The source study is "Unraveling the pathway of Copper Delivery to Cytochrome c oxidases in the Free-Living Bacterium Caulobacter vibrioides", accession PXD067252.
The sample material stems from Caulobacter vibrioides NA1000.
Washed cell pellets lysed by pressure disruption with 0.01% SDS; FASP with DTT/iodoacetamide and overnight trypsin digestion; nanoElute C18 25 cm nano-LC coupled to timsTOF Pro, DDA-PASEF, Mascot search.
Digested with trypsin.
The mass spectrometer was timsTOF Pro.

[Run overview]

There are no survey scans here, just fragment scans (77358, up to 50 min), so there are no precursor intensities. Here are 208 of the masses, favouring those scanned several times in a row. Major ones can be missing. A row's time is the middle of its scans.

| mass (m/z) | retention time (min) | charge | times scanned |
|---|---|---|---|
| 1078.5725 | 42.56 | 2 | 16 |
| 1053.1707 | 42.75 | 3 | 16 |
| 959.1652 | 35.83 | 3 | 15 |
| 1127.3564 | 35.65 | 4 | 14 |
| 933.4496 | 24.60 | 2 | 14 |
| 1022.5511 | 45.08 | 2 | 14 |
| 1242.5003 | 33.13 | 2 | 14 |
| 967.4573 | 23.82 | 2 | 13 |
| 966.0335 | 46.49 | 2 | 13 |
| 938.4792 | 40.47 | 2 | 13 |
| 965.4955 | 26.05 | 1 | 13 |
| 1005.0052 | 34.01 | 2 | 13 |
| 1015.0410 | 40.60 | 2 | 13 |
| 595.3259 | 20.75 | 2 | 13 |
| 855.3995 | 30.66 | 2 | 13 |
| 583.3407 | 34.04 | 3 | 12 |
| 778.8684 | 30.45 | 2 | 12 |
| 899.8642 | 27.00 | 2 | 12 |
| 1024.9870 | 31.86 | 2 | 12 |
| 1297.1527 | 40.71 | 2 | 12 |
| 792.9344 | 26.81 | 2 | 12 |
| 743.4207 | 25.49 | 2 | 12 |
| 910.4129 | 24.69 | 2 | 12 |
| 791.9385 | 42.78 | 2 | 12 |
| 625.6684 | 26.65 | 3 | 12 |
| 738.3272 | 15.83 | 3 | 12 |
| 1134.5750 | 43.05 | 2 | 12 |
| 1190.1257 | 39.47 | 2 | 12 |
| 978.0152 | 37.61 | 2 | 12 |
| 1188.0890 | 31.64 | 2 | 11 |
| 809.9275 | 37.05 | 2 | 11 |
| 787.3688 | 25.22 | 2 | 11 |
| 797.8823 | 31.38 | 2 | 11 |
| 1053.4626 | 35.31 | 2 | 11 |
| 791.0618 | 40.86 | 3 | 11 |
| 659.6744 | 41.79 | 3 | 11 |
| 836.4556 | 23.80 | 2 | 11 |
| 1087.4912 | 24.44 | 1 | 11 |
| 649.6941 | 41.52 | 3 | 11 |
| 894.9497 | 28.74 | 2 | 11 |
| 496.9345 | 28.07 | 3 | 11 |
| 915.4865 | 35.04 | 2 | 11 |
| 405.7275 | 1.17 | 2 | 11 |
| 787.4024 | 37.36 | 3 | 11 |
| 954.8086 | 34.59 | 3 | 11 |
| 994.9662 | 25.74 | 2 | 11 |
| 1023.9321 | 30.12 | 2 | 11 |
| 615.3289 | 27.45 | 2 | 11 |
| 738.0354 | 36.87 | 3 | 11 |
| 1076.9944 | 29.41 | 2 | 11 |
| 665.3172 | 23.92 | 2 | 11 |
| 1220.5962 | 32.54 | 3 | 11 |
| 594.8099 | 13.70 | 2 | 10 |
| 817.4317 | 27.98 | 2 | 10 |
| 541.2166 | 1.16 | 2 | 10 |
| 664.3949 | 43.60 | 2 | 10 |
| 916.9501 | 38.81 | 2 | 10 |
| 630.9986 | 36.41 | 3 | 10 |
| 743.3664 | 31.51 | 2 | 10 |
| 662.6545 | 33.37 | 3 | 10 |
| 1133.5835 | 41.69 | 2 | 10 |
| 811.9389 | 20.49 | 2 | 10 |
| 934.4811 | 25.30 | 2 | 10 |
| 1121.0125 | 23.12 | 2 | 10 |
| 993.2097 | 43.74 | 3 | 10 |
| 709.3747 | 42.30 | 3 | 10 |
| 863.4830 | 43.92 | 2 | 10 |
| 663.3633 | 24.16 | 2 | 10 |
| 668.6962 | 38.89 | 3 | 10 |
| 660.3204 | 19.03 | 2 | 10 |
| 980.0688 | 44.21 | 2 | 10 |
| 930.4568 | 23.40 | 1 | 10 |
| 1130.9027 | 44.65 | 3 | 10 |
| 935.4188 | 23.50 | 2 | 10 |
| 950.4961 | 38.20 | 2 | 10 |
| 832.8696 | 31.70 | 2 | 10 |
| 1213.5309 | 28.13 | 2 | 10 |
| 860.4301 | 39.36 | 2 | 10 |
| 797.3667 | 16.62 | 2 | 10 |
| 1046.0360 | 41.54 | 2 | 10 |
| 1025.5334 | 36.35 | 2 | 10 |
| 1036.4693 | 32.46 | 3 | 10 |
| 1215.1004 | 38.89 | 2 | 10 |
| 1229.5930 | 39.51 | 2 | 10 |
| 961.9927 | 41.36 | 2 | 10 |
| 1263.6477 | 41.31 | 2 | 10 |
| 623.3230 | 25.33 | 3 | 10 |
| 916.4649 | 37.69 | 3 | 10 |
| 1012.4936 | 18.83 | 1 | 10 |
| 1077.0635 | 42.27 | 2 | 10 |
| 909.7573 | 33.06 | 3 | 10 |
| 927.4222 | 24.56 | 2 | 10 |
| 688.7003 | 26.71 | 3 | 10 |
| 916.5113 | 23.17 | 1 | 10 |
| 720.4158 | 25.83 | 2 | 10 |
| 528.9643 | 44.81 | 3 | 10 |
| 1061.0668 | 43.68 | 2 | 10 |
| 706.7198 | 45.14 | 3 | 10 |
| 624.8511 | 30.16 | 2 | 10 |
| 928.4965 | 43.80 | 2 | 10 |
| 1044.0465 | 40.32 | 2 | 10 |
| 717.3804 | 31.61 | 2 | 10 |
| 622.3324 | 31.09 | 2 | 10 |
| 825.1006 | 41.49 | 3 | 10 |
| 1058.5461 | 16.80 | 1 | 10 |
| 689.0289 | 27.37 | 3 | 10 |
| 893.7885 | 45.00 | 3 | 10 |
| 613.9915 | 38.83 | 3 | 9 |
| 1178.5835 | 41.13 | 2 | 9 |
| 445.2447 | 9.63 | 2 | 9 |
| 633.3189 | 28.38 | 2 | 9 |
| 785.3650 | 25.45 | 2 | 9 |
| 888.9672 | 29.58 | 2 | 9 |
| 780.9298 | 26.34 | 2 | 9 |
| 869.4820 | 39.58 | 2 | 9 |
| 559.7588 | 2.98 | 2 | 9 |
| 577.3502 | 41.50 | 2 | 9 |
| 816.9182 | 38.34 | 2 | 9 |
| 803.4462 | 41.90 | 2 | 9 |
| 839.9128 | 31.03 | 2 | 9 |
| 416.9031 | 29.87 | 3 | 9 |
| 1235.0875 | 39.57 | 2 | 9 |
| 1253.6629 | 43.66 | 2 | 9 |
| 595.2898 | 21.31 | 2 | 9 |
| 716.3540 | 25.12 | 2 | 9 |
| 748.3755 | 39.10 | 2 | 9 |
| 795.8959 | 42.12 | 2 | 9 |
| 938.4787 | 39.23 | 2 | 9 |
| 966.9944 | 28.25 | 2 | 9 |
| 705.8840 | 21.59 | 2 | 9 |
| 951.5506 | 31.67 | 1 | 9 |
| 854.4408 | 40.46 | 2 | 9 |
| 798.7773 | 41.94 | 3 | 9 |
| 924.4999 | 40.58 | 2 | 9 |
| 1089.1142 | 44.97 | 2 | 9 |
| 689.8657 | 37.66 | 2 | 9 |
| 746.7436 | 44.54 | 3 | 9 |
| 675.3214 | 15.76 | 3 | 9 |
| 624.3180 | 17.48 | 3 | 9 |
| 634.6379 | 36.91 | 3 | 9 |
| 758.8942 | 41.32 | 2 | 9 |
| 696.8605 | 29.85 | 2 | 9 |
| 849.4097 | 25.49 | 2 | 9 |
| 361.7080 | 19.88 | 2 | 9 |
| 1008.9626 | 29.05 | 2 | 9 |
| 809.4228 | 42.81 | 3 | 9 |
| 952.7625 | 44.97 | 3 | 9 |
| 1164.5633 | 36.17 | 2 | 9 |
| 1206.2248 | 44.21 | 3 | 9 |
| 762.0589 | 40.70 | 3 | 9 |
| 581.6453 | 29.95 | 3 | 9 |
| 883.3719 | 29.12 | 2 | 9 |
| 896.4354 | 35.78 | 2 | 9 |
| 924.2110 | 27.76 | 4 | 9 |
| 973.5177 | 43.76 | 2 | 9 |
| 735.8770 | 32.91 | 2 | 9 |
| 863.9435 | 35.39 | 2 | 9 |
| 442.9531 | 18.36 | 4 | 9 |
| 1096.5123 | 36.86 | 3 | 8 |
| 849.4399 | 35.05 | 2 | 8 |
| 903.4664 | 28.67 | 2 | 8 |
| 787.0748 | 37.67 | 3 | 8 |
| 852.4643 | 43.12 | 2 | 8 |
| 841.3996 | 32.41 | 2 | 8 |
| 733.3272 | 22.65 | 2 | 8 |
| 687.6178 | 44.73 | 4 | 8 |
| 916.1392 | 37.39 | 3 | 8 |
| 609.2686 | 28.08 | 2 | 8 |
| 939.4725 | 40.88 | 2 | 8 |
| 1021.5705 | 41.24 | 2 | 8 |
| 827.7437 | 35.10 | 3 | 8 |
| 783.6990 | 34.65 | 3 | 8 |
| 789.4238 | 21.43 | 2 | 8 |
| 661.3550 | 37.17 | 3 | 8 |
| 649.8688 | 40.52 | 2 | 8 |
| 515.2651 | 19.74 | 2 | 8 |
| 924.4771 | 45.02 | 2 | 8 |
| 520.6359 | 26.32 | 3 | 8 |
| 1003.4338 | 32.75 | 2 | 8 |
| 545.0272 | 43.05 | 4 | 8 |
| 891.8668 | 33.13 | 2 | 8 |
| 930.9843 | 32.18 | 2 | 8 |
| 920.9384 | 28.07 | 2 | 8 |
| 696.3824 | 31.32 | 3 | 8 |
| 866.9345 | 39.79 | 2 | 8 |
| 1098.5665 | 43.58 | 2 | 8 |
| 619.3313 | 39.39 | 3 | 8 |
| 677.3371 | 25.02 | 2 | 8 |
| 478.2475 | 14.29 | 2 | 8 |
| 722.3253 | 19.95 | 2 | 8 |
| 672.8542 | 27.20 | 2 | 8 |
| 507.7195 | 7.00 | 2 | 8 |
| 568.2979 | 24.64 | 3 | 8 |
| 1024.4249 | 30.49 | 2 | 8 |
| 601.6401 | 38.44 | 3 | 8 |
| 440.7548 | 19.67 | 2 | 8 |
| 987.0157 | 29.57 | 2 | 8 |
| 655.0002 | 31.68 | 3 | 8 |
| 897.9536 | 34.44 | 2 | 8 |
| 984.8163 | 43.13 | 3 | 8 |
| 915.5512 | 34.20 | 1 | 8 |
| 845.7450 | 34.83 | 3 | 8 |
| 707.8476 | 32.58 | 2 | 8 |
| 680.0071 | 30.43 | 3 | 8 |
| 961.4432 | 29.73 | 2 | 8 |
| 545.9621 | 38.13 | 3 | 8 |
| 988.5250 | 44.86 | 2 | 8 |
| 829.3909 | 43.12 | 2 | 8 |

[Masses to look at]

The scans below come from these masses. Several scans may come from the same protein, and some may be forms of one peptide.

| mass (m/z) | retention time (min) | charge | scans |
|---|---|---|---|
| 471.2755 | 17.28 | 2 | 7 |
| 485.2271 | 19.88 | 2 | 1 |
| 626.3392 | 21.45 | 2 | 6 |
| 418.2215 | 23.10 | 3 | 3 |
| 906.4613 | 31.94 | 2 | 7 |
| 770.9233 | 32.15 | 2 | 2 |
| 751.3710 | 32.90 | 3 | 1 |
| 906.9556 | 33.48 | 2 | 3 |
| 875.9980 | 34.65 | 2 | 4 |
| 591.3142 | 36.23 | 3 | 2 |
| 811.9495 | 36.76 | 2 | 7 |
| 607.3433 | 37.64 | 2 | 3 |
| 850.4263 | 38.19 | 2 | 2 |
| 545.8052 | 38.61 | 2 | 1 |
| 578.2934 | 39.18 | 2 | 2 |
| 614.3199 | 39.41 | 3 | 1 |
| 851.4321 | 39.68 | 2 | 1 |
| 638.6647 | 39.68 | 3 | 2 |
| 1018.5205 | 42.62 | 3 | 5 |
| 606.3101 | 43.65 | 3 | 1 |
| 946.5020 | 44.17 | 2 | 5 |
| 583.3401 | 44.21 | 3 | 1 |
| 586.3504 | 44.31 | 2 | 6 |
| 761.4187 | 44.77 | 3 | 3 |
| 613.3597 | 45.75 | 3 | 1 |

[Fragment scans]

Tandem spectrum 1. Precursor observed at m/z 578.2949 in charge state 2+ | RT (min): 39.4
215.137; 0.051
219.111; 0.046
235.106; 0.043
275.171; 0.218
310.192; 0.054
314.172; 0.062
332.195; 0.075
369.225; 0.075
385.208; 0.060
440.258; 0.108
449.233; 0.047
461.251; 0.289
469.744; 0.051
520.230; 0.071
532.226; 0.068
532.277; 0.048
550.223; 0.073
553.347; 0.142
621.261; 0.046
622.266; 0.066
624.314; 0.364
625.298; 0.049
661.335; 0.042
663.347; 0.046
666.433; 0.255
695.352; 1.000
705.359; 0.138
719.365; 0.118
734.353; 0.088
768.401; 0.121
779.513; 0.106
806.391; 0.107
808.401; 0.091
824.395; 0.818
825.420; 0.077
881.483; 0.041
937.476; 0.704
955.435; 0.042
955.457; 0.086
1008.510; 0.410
Annotation: 275.17: y3+; 461.25: y4+; 624.31: y5+; 824.40: y7+; 937.48: y8+; 1008.51: y9+; 219.11: b2+; 332.20: b3+; 532.28: b5+; 806.39: y7-H2O+; 235.11: int. AY; 314.17: int. ALE; 385.21: int. ALEA
Assignment: FALEAYWAGK
Certainty: confident
Another precursor seems to contribute: RVDAVISHNSIDQVILIAPPR, 4+, precursor 579.08. Ions: 369.23: y3+; 440.26: y4+; 553.35: y5+; 666.43: y6+; 779.51: y7+

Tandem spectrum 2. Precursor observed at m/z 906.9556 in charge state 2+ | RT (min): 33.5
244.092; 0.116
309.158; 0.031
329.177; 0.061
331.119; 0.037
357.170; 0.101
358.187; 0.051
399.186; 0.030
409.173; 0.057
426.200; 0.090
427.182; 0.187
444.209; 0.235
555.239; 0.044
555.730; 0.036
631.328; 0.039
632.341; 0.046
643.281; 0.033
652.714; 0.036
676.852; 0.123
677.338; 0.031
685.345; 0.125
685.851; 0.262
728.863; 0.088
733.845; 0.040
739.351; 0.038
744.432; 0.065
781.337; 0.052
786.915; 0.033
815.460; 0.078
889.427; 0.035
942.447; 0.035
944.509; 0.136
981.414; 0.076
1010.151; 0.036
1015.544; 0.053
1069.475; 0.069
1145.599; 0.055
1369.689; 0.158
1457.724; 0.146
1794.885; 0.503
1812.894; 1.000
Annotation: 744.43: y6+; 815.46: y7+; 944.51: y8+; 1015.54: y9+; 1369.69: y12+; 685.35: y12++; 728.86: y13++; 244.09: b2+; 444.21: b4+; 1069.48: b10+; 426.20: b4-H2O+; 427.18: b4-NH3+; 781.34: b7-NH3+; 981.41: b9-NH3+; 329.18: a3+; 1812.89: prec+; 555.24: int. PQQ(deam)AE
Assignment: QDISPQQ(deam)AEALNEQLK
Certainty: tentative
Not ruled out: QDISPQ(deam)QAEALNEQLK (tentative)

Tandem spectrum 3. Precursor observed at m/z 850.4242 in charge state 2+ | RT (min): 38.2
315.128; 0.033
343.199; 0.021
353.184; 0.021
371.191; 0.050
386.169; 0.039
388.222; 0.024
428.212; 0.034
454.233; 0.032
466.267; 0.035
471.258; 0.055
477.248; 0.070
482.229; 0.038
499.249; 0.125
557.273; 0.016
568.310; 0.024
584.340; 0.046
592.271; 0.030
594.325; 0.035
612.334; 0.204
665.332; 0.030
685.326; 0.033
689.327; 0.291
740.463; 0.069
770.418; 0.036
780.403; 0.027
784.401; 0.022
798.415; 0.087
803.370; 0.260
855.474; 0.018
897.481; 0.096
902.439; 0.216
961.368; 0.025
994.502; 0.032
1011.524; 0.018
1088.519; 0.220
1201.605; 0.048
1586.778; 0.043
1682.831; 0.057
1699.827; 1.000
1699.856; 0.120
Annotation: 477.25: y4+; 592.27: y5+; 689.33: y6+; 803.37: y7+; 902.44: y8+; 1088.52: y9+; 1201.61: y10+; 665.33: y11++; 1586.78: y14+; 371.19: b4+; 499.25: b5+; 612.33: b6+; 798.42: b7+; 897.48: b8+; 1011.52: b9+; 353.18: b4-H2O+; 482.23: b5-NH3+; 594.33: b6-H2O+; 780.40: b7-H2O+; 994.50: b9-NH3+; 343.20: a4+; 471.26: a5+; 584.34: a6+; 770.42: a7+; 315.13: int. GEQ; 386.17: int. AGEQ; 428.21: int. GEQL; 557.27: int. EQLW
Assignment: LAGEQLWVNPDC(cam)GLK
Certainty: confident

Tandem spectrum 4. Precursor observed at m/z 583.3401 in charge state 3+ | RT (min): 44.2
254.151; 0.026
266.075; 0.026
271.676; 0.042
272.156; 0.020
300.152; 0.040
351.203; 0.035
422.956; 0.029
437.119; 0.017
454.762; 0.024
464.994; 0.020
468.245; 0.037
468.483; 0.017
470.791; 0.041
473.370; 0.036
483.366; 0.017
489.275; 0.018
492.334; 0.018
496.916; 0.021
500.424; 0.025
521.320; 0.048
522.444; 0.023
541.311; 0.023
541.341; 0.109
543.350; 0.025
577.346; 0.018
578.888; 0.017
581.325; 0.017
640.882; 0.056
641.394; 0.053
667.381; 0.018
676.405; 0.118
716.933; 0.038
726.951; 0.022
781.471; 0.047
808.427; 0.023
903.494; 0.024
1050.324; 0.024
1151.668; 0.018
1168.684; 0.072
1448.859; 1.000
Annotation: 541.34: y5+; 640.88: y11++; 676.41: y12++; 1448.86: y13+; 781.47: y14++; 300.15: b3+; 468.25: b5+; 581.33: b6+; 272.16: a3+; 577.35: prec-H2O+++
Assignment: ADLPALLDRLEPVVAR
Certainty: fairly confident

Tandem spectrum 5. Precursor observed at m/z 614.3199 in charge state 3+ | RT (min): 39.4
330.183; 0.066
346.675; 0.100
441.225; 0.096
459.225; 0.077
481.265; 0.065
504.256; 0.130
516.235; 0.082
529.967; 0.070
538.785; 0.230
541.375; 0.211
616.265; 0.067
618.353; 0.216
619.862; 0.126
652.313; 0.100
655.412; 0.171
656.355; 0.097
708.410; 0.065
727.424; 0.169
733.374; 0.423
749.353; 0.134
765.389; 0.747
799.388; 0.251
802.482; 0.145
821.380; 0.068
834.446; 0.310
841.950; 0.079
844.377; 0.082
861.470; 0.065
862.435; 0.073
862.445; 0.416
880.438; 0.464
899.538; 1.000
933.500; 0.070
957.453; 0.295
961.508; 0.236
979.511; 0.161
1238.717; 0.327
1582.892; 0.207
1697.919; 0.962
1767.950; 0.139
Annotation: 618.35: y6+; 733.37: y7+; 880.44: y8+; 979.51: y9+; 538.79: y10++; 652.31: b7+; 765.39: b8+; 862.45: b9+; 961.51: b10+; 481.27: b10++; 862.44: y8-H2O+; 834.45: a9+; 459.23: int. PVFD
Assignment: GGQ(deam)THIGLPVFDTVAEAK
Certainty: leaning

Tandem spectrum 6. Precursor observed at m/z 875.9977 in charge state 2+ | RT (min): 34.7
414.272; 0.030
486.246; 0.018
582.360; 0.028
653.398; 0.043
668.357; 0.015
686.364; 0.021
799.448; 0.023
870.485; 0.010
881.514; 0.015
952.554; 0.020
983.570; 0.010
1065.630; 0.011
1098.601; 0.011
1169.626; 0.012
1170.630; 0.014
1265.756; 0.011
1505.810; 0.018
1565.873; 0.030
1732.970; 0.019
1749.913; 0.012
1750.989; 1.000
Annotation: 414.27: y4+; 582.36: y6+; 653.40: y7+; 881.51: y9+; 952.55: y10+; 1065.63: y11+; 1265.76: y13+; 1565.87: y15+; 486.25: b4+; 686.36: b6+; 799.45: b7+; 870.49: b8+; 983.57: b9+; 1098.60: b10+; 1169.63: b11+; 1505.81: b15+; 668.36: b6-H2O+; 1750.99: prec+; 1170.63: b11+ isotope
Assignment: KGHYSLLAIDAPAPAVK
Certainty: confident

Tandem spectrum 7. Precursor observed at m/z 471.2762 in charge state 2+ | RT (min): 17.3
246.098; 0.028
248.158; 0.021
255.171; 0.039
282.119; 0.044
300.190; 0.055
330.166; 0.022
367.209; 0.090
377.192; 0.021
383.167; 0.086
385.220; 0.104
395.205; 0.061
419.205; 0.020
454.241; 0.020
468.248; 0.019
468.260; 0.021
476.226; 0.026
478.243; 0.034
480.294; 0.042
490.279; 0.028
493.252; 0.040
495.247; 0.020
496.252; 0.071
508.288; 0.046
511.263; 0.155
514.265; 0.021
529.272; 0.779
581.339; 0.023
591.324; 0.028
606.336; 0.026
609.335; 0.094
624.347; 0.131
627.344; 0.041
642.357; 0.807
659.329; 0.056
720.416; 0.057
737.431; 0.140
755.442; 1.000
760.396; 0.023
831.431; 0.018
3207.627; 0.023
Annotation: 248.16: y2+; 385.22: y3+; 529.27: y5+; 642.36: y6+; 755.44: y7+; 300.19: b3+; 367.21: y3-H2O+; 454.24: y4-H2O+; 511.26: y5-H2O+; 624.35: y6-H2O+; 737.43: y7-H2O+; 282.12: int. GSH; 383.17: int. GSHT; 395.21: int. IGSH
Assignment: SVLIGSHTK
Certainty: confident

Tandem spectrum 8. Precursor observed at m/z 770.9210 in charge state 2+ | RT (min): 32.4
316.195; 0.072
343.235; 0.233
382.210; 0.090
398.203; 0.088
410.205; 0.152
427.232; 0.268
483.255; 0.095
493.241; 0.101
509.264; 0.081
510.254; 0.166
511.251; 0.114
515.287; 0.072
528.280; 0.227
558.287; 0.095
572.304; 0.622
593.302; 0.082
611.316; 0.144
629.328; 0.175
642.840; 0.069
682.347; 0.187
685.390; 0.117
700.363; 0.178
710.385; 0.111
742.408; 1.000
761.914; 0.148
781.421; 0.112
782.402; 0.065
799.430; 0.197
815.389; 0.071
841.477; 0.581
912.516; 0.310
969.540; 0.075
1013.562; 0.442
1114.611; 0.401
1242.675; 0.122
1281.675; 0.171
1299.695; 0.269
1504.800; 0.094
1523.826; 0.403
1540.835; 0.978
Annotation: 343.24: y3+; 515.29: y5+; 572.30: y6+; 685.39: y7+; 742.41: y8+; 841.48: y9+; 912.52: y10+; 1013.56: y11+; 1114.61: y12+; 1242.68: y13+; 1299.70: y14+; 427.23: b5+; 528.28: b6+; 629.33: b7+; 700.36: b8+; 799.43: b9+; 969.54: b11+; 1281.68: y14-H2O+; 410.21: b5-NH3+; 511.25: b6-NH3+; 611.32: b7-H2O+; 682.35: b8-H2O+; 781.42: b9-H2O+; 782.40: b9-NH3+; 761.91: prec-H2O++; 1540.84: prec+
Assignment: AGLGQTTAVGIGGDPVK
Certainty: confident

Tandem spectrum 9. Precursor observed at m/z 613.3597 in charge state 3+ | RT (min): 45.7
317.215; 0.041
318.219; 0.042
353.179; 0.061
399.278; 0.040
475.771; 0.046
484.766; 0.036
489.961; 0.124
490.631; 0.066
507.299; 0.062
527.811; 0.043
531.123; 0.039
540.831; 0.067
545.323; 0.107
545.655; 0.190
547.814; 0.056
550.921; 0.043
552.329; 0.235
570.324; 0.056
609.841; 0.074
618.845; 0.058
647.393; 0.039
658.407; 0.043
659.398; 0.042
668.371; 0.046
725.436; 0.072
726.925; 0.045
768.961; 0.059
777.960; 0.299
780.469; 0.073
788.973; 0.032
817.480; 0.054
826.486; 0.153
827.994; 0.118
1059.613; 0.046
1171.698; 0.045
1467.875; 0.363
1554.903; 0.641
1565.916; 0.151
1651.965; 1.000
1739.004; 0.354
Annotation: 317.22: y3+; 545.32: y5+; 658.41: y6+; 1171.70: y11+; 1467.88: y14+; 1554.90: y15+; 777.96: y15++; 1651.97: y16+; 826.49: y16++; 1739.00: y17+; 780.47: b8+; 725.44: y14-H2O++; 768.96: y15-H2O++; 817.48: y16-H2O++; 353.18: b4-H2O+
Assignment: VSPSPAKLGETLLEVLKG
Certainty: confident

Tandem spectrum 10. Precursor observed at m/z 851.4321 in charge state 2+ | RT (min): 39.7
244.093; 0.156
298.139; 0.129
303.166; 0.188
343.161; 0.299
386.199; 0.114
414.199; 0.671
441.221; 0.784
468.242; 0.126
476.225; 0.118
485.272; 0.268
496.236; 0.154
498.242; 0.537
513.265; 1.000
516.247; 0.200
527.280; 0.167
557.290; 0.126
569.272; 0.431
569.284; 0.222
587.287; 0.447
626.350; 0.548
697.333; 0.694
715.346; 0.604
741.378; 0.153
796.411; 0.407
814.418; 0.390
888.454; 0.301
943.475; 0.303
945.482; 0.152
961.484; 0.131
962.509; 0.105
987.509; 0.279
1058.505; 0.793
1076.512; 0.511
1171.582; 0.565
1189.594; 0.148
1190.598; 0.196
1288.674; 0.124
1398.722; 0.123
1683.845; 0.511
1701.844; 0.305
Annotation: 1076.51: y10+; 1288.67: y12+; 244.09: b3+; 343.16: b4+; 414.20: b5+; 527.28: b6+; 626.35: b7+; 1058.51: y10-H2O+
Assignment: ADGVALVAWDGGKEASR
Certainty: fairly confident

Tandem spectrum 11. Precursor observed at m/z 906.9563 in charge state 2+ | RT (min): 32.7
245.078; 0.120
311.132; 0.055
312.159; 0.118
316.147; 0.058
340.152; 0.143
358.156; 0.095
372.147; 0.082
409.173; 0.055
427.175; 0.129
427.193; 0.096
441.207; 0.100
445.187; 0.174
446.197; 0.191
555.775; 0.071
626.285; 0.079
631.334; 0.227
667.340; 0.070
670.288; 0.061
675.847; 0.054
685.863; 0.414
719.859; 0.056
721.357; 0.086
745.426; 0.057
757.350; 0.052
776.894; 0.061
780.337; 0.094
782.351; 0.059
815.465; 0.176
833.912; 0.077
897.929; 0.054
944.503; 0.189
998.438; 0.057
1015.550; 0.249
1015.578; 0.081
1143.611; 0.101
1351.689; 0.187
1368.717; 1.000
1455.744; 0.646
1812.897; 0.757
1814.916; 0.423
Annotation: 631.33: y5+; 815.47: y7+; 944.50: y8+; 1015.55: y9+; 1143.61: y10+; 1368.72: y12+; 1455.74: y13+; 245.08: b2+; 358.16: b3+; 445.19: b4+; 998.44: b9+; 1351.69: y12-NH3+; 675.85: y12-H2O++; 719.86: y13-NH3++; 833.91: y15-NH3++; 340.15: b3-H2O+; 427.18: b4-H2O+; 780.34: b7-H2O+; 1812.90: prec+; 441.21: int. SPQQ
Assignment: Q(deam)DISPQQAEALNEQLK
Certainty: confident

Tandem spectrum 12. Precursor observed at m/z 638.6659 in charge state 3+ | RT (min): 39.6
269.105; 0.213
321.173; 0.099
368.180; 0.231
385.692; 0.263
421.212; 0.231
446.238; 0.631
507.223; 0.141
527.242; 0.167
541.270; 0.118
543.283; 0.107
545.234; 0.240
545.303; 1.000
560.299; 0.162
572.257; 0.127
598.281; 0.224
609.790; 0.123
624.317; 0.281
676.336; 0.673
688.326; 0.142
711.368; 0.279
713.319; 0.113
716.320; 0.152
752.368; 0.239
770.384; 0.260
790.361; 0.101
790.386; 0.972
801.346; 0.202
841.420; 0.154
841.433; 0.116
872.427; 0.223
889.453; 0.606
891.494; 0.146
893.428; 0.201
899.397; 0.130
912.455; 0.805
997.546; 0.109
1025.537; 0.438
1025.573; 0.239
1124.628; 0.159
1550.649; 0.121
Annotation: 446.24: y4+; 545.30: y5+; 676.34: y6+; 790.39: y7+; 889.45: y8+; 541.27: b4+; 770.38: b6+; 385.69: b6++; 841.42: b7+; 421.21: b7++; 912.46: b8+; 1025.54: b9+; 1124.63: b10+; 872.43: y8-NH3+; 624.32: b5-H2O+; 752.37: b6-H2O+; 997.55: a9+; 527.24: int. PETQA; 598.28: int. PETQAA
Assignment: KWPETQAAIVNMVEAAR
Certainty: confident

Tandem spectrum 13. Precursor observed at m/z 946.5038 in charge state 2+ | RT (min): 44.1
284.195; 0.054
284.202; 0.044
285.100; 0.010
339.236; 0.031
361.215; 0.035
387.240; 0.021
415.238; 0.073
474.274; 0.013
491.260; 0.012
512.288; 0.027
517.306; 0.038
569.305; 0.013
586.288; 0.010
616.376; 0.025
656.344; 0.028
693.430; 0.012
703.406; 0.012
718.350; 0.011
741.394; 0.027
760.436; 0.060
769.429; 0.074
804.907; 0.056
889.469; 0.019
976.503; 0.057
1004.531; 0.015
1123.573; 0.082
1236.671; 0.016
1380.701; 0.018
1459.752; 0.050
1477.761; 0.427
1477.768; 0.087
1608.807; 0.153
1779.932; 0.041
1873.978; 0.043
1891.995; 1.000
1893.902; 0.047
Annotation: 361.22: y3+; 517.31: y5+; 616.38: y6+; 703.41: y7+; 760.44: y8+; 889.47: y9+; 976.50: y10+; 1123.57: y11+; 1236.67: y12+; 1380.70: y14+; 1477.77: y15+; 1608.81: y16+; 804.91: y16++; 284.20: b3+; 415.24: b4+; 512.29: b5+; 569.31: b6+; 656.34: b7+; 769.43: b8+; 1459.75: y15-H2O+; 387.24: a4+; 1892.00: prec+
Assignment: IGIMPGSIFSEGSVGVVSR
Certainty: confident

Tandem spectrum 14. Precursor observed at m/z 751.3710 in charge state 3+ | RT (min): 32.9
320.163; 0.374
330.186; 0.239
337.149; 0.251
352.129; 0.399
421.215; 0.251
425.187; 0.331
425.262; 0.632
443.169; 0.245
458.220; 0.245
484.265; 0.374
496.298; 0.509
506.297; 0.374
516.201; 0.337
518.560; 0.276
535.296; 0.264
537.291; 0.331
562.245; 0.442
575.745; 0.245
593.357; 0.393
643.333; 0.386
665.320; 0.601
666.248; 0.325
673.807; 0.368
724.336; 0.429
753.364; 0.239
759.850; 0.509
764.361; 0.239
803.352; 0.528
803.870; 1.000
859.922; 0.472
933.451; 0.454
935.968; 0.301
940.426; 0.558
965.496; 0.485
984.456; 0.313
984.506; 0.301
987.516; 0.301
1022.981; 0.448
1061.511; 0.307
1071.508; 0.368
Annotation: -
Assignment: not identified

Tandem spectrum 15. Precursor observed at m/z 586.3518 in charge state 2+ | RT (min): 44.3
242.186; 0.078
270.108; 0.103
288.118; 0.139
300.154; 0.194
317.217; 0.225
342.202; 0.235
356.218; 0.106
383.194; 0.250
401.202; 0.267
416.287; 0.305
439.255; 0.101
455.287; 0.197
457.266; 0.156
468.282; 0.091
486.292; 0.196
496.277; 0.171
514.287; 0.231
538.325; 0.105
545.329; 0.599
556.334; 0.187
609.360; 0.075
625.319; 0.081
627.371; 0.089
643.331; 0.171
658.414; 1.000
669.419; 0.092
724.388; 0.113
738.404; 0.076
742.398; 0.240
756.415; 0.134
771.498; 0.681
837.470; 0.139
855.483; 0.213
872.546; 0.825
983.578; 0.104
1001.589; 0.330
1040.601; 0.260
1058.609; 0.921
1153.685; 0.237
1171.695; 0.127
Relative to scan 9, the neutral mass is about 666.37 Da lighter. The peaks in common include scan 9's y3+, y5+ and y6+.
Annotation: 317.22: y3+; 416.29: y4+; 545.33: y5+; 658.41: y6+; 771.50: y7+; 872.55: y8+; 1001.59: y9+; 1058.61: y10+; 300.15: b3+; 401.20: b4+; 514.29: b5+; 627.37: b6+; 756.42: b7+; 855.48: b8+; 983.58: y9-H2O+; 1040.60: y10-H2O+; 383.19: b4-H2O+; 496.28: b5-H2O+; 609.36: b6-H2O+; 738.40: b7-H2O+; 837.47: b8-H2O+; 486.29: a5+; 1171.70: prec+; 242.19: int. LK; 270.11: int. GET-H2O; 288.12: int. GET; 342.20: int. LEV; 356.22: int. LLE; 455.29: int. LLEV; 457.27: int. ETLL
Assignment: LGETLLEVLKG
Certainty: confident

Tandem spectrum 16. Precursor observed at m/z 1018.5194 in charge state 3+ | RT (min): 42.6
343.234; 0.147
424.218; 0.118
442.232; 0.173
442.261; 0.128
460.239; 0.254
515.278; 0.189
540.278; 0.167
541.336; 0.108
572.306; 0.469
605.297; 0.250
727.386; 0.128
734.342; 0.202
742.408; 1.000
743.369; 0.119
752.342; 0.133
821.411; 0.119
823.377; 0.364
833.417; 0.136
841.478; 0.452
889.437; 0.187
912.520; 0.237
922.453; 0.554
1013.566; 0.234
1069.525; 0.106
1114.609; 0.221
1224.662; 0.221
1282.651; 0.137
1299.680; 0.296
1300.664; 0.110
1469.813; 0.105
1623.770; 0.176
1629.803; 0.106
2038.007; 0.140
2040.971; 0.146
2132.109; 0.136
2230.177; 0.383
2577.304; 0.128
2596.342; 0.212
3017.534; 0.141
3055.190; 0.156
Against scan 8, this peptide measures about 1512.71 Da heavier. Shared peaks include that scan's y5+, y6+, y8+, y9+, y10+, y11+, y12+ and y14+. Shifted by that mass: that scan's b6+ to 2040.97 (b20+ here).
Annotation: 343.23: y3+; 515.28: y5+; 572.31: y6+; 742.41: y8+; 841.48: y9+; 912.52: y10+; 1013.57: y11+; 1114.61: y12+; 1299.68: y14+; 1469.81: y16+; 2132.11: y22+; 460.24: b5+; 752.34: b7+; 823.38: b8+; 922.45: b9+; 1069.53: b10+; 2040.97: b20+; 1224.66: y13-H2O+; 1282.65: y14-NH3+; 2577.30: y26-NH3+; 442.23: b5-H2O+; 605.30: b6-H2O+; 734.34: b7-H2O+; 1623.77: b16-H2O+
Assignment: SGTLTYEAVFQTTNAGLGQTTAVGIGGDPVK
Certainty: confident

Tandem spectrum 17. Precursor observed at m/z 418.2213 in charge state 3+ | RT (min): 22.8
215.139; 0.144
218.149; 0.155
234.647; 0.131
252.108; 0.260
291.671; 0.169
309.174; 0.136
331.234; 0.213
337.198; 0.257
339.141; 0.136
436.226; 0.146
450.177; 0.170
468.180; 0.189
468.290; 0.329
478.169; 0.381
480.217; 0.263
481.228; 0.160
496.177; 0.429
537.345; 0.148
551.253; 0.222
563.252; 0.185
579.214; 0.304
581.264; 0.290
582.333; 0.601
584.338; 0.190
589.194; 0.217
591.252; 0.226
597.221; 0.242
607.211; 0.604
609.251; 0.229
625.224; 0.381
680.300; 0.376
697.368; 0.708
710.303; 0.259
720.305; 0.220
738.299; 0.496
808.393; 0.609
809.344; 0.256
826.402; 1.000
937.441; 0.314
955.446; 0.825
Annotation: 218.15: y2+; 331.23: y3+; 468.29: y4+; 234.65: y4++; 582.33: y6+; 291.67: y6++; 697.37: y7+; 826.40: y8+; 955.45: y9+; 808.39: y8-H2O+; 937.44: y9-H2O+; 252.11: int. GGH
Assignment: ALIEEN(deam)GGHIAK
Certainty: confident

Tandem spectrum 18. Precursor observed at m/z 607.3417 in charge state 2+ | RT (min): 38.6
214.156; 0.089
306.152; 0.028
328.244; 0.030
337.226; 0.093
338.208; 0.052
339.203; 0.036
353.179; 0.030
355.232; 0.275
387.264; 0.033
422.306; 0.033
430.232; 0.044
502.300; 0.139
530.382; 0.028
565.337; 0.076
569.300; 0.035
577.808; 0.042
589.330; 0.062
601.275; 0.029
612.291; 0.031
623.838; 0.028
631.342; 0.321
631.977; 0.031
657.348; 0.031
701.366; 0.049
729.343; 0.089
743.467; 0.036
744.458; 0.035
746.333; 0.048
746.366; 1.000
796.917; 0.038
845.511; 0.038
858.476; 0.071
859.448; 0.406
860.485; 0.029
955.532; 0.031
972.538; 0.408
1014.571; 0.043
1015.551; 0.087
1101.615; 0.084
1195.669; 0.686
Annotation: 387.26: y3+; 502.30: y4+; 631.34: y5+; 746.37: y6+; 859.45: y7+; 430.23: y7++; 972.54: y8+; 355.23: b3+; 729.34: y6-NH3+; 337.23: b3-H2O+; 338.21: b3-NH3+; 565.34: b5-H2O+; 214.16: a2+
Assignment: QLLIN(deam)EDVLR
Certainty: confident

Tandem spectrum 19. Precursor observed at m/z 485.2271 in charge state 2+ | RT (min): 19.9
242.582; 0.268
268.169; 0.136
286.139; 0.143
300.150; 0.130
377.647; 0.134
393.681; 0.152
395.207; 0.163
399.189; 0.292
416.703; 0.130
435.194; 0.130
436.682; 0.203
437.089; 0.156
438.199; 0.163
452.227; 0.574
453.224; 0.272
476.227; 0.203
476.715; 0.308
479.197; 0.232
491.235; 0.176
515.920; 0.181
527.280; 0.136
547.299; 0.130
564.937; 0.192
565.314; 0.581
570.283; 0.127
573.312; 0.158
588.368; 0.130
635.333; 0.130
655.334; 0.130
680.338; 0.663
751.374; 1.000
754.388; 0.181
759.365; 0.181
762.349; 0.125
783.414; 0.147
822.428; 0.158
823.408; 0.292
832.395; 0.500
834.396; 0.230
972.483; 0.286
Annotation: 395.21: y3+; 452.23: y4+; 565.31: y5+; 680.34: y6+; 751.37: y7+; 435.19: y4-NH3+; 476.23: prec-H2O++; 476.72: prec-NH3++; 286.14: int. DLG
Assignment: M(ox)AADLGYGR
Certainty: confident

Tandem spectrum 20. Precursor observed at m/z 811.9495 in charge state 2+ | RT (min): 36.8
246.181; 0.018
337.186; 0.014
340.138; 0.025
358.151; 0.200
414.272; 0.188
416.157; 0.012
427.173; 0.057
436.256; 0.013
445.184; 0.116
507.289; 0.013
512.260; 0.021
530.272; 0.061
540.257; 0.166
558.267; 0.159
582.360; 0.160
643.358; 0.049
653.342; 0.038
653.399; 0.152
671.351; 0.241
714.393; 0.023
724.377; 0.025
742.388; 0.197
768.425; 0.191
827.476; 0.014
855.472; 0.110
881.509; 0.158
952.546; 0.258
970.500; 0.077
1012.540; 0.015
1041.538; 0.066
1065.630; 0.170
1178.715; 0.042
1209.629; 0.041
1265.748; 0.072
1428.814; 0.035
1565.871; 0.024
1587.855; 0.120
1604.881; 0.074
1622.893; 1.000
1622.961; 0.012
Compared with scan 6, this peptide measures about 128.10 Da lighter. The peaks in common include scan 6's y4+, y6+, y7+, y9+, y10+, y11+, y13+ and y15+. Moved by the same mass: scan 6's b4+ to 358.15 (b3+ here), b6+ to 558.27 (b5+ here), b7+ to 671.35 (b6+ here), b8+ to 742.39 (b7+ here), b9+ to 855.47 (b8+ here).
Annotation: 246.18: y2+; 414.27: y4+; 582.36: y6+; 653.40: y7+; 768.43: y8+; 881.51: y9+; 952.55: y10+; 1065.63: y11+; 1178.72: y12+; 1265.75: y13+; 1428.81: y14+; 1565.87: y15+; 358.15: b3+; 445.18: b4+; 558.27: b5+; 671.35: b6+; 742.39: b7+; 855.47: b8+; 970.50: b9+; 1041.54: b10+; 1209.63: b12+; 340.14: b3-H2O+; 427.17: b4-H2O+; 540.26: b5-H2O+; 653.34: b6-H2O+; 724.38: b7-H2O+; 530.27: a5+; 643.36: a6+; 714.39: a7+; 827.48: a8+; 1622.89: prec+; 337.19: int. APAP; 436.26: int. PAPAV
Assignment: GHYSLLAIDAPAPAVK
Certainty: confident

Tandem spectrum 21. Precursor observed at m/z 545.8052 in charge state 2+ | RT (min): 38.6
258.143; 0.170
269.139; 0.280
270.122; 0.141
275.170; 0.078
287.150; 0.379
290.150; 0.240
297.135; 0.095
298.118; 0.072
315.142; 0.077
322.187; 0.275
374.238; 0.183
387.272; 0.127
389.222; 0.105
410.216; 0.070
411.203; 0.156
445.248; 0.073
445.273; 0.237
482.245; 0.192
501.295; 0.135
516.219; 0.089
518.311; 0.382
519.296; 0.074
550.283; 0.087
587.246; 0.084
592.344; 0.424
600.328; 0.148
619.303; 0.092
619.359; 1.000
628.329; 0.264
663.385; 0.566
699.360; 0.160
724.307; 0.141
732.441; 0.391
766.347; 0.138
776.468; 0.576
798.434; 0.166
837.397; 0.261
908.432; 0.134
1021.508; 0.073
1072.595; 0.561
Annotation: 275.17: y2+; 374.24: y3+; 445.27: y4+; 592.34: y5+; 663.39: y6+; 776.47: y7+; 315.14: b2+; 258.14: y2-NH3+; 297.14: b2-H2O+; 298.12: b2-NH3+; 410.22: b3-H2O+; 411.20: b3-NH3+; 482.25: b4-NH3+; 628.33: b5-H2O+; 699.36: b6-H2O+; 798.43: b7-H2O+; 287.15: a2+; 290.15: int. AFA
Assignment: QWLAFAVQK
Certainty: confident

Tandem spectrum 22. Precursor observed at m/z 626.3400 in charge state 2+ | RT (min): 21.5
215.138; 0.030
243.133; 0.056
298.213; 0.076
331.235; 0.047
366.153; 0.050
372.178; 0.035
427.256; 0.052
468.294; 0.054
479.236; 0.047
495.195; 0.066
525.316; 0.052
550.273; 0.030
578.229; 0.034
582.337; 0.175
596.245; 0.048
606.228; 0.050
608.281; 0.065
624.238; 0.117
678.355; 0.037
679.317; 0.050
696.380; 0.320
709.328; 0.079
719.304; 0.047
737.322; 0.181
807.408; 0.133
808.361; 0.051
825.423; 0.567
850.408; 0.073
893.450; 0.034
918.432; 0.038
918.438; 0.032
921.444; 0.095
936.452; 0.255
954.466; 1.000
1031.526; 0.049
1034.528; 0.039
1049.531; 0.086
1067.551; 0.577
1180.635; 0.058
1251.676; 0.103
Against scan 17, the neutral mass is about 0.98 Da lighter. Shared peaks include scan 17's y3+, y4+ and y6+. Shifted by that mass: that scan's y7+ to 696.38, y8+ to 825.42, y9+ to 954.47.
Annotation: 331.24: y3+; 468.29: y4+; 525.32: y5+; 582.34: y6+; 696.38: y7+; 825.42: y8+; 954.47: y9+; 1067.55: y10+; 1180.64: y11+; 298.21: b3+; 427.26: b4+; 921.44: b9+; 1034.53: b10+; 807.41: y8-H2O+; 936.45: y9-H2O+; 1049.53: y10-H2O+; 893.45: a9+; 1251.68: prec+; 215.14: int. IE-CO; 243.13: int. IE; 366.15: int. NGGH; 372.18: int. IEE
Assignment: ALIEENGGHIAK
Certainty: confident

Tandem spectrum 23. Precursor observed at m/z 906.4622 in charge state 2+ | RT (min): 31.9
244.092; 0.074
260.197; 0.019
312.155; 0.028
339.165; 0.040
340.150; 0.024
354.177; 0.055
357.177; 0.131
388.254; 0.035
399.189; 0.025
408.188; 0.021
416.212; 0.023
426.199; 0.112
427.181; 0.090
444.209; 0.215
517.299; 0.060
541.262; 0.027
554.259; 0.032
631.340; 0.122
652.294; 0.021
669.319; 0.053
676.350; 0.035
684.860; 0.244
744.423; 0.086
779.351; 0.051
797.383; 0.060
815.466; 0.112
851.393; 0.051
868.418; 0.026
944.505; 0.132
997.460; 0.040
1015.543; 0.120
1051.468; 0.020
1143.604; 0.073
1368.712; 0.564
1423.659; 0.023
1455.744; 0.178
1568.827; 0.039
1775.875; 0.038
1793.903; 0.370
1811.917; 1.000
Relative to scan 11, the neutral mass is about 0.99 Da lighter. The peaks in common include that scan's y5+, y7+, y8+, y9+, y10+, y12+ and y13+. Shifted by that mass: that scan's b2+ to 244.09, b3+ to 357.18, b4+ to 444.21, b9+ to 997.46.
Annotation: 260.20: y2+; 388.25: y3+; 517.30: y4+; 631.34: y5+; 744.42: y6+; 815.47: y7+; 944.51: y8+; 1015.54: y9+; 1143.60: y10+; 1368.71: y12+; 684.86: y12++; 1455.74: y13+; 1568.83: y14+; 244.09: b2+; 357.18: b3+; 444.21: b4+; 541.26: b5+; 669.32: b6+; 797.38: b7+; 868.42: b8+; 997.46: b9+; 676.35: y12-NH3++; 339.17: b3-H2O+; 340.15: b3-NH3+; 426.20: b4-H2O+; 427.18: b4-NH3+; 652.29: b6-NH3+; 851.39: b8-NH3+; 1051.47: b10-NH3+; 416.21: a4+; 1811.92: prec+; 354.18: int. PQQ; 554.26: int. PQQAE
Assignment: QDISPQQAEALNEQLK
Certainty: confident

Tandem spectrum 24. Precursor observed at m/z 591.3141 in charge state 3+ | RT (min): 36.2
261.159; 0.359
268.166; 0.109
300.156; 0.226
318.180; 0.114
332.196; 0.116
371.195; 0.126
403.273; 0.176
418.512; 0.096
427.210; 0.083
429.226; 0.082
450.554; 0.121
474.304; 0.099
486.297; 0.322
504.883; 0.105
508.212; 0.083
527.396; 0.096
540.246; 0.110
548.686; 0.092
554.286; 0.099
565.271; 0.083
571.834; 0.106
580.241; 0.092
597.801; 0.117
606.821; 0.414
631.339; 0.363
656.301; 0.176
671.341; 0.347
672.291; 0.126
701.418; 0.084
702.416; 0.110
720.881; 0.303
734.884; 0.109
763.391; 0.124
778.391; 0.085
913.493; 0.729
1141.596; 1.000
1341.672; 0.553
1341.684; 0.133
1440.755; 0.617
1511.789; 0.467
Annotation: 486.30: y4+; 701.42: y6+; 913.49: y8+; 1141.60: y10+; 606.82: y11++; 1341.67: y12+; 671.34: y12++; 1440.76: y13+; 720.88: y13++; 1511.79: y14+; 261.16: b2+; 332.20: b3+; 631.34: b6+; 300.16: int. AVE; 318.18: int. FAV; 371.20: int. AVEA
Assignment: LFAVEAPMPDSKPELK
Certainty: confident

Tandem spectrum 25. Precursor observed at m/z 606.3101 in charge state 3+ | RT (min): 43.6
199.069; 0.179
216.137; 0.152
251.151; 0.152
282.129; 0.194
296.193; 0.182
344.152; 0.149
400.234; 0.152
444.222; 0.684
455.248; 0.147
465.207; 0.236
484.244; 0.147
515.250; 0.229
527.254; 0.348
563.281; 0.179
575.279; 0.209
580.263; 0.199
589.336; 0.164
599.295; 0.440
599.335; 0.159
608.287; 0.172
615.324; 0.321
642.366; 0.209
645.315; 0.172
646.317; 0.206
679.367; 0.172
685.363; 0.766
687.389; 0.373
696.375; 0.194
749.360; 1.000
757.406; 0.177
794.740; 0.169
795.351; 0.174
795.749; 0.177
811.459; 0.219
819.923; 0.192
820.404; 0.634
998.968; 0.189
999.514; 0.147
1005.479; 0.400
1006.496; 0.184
Annotation: 749.36: y7+; 820.40: y8+; 1006.50: y9+; 645.32: y12++; 615.32: b6+; 811.46: b8+; 344.15: y3-NH3+; 444.22: y4-CH4SO+; 685.36: y7-CH4SO+
Assignment: VISLDSPVWAGLAM(ox)EGR
Certainty: fairly confident

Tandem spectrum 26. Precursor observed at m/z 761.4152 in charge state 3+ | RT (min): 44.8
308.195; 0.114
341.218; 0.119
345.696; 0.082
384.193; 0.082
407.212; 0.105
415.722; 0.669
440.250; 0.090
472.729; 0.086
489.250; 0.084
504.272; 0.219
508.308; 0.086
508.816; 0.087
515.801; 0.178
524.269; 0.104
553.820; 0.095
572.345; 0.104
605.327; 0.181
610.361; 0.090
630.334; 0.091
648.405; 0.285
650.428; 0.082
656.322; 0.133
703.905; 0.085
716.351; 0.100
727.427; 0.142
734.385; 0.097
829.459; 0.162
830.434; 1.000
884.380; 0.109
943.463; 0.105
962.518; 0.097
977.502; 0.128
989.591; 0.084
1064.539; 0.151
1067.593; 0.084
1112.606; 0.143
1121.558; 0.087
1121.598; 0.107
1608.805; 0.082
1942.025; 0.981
Annotation: 504.27: y4+; 605.33: y5+; 830.43: y7+; 415.72: y7++; 977.50: y8+; 489.25: y8++; 1064.54: y9+; 1121.56: y10+; 1942.03: y18+; 341.22: b3+; 648.41: b6+; 716.35: y6-NH3+; 407.21: y7-NH3++; 962.52: y18-H2O++; 308.20: int. LPP; 656.32: int. PQTTEV
Assignment: LNLPPLPTTTIGSFPQTTEVR
Certainty: fairly confident

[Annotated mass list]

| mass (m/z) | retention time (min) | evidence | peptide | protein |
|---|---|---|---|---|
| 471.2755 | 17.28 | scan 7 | SVLIGSHTK | sucD |
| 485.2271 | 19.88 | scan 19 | M(ox)AADLGYGR | Universal stress protein family (A0A0H3C898) |
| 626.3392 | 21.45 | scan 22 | ALIEENGGHIAK | rpsF |
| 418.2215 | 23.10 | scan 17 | ALIEEN(deam)GGHIAK | rpsF |
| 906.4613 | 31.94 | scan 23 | QDISPQQAEALNEQLK | rpsF |
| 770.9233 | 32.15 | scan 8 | AGLGQTTAVGIGGDPVK | sucD |
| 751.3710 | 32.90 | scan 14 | no label | - |
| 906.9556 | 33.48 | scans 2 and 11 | Q(deam)DISPQQAEALNEQLK | rpsF |
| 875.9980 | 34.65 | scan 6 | KGHYSLLAIDAPAPAVK | rpsF |
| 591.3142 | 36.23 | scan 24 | LFAVEAPMPDSKPELK | Adenine DNA glycosylase (A0A0H3C6P6) |
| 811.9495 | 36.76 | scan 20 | GHYSLLAIDAPAPAVK | rpsF |
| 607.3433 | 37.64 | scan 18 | QLLIN(deam)EDVLR | rpsF |
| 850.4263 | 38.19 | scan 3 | LAGEQLWVNPDC(cam)GLK | metE |
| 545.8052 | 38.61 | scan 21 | QWLAFAVQK | metE |
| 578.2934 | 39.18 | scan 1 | FALEAYWAGK | metE |
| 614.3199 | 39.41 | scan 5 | GGQ(deam)THIGLPVFDTVAEAK (uncertain) | sucD, if the peptide is right |
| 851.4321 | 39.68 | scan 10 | ADGVALVAWDGGKEASR | a variant or close relative of Universal stress protein family (A0A0H3C898) |
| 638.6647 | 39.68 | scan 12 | KWPETQAAIVNMVEAAR | metE |
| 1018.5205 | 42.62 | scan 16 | SGTLTYEAVFQTTNAGLGQTTAVGIGGDPVK | sucD |
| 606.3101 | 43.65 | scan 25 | VISLDSPVWAGLAM(ox)EGR | Universal stress protein family (A0A0H3C898) |
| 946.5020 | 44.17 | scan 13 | IGIMPGSIFSEGSVGVVSR | sucD |
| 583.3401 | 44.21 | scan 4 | ADLPALLDRLEPVVAR | metE |
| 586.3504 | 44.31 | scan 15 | LGETLLEVLKG | sucD |
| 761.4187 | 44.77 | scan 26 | LNLPPLPTTTIGSFPQTTEVR | metE |
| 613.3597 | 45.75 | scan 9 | VSPSPAKLGETLLEVLKG | sucD |

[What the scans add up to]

- Scans 1, 3, 4, 12, 21 and 26: 6 peptides of 5-methyltetrahydropteroyltriglutamate--homocysteine methyltransferase (metE, Q9AAW1). These scans cover residues 21-30, 317-332, 365-373, 445-465, 739-753 and 756-772 of its 777 residues.
- Scans 2, 6, 11, 17, 18, 20, 22 and 23: 5 peptides of Small ribosomal subunit protein bS6 (rpsF, B8GVN6). These scans cover residues 12-39, 57-73 and 78-87 of its 126 residues.
- Scans 7, 8, 9, 13, 15 and 16: 6 peptides of Succinate--CoA ligase [ADP-forming] subunit alpha (sucD, A0A0H3C3C4). These scans cover residues 2-10, 135-184 and 277-294 of its 294 residues. Scan 5 may belong here too.
- Scans 10, 19 and 25: 3 peptides of Universal stress protein family (CCNA_01519, A0A0H3C898) or of its close relatives.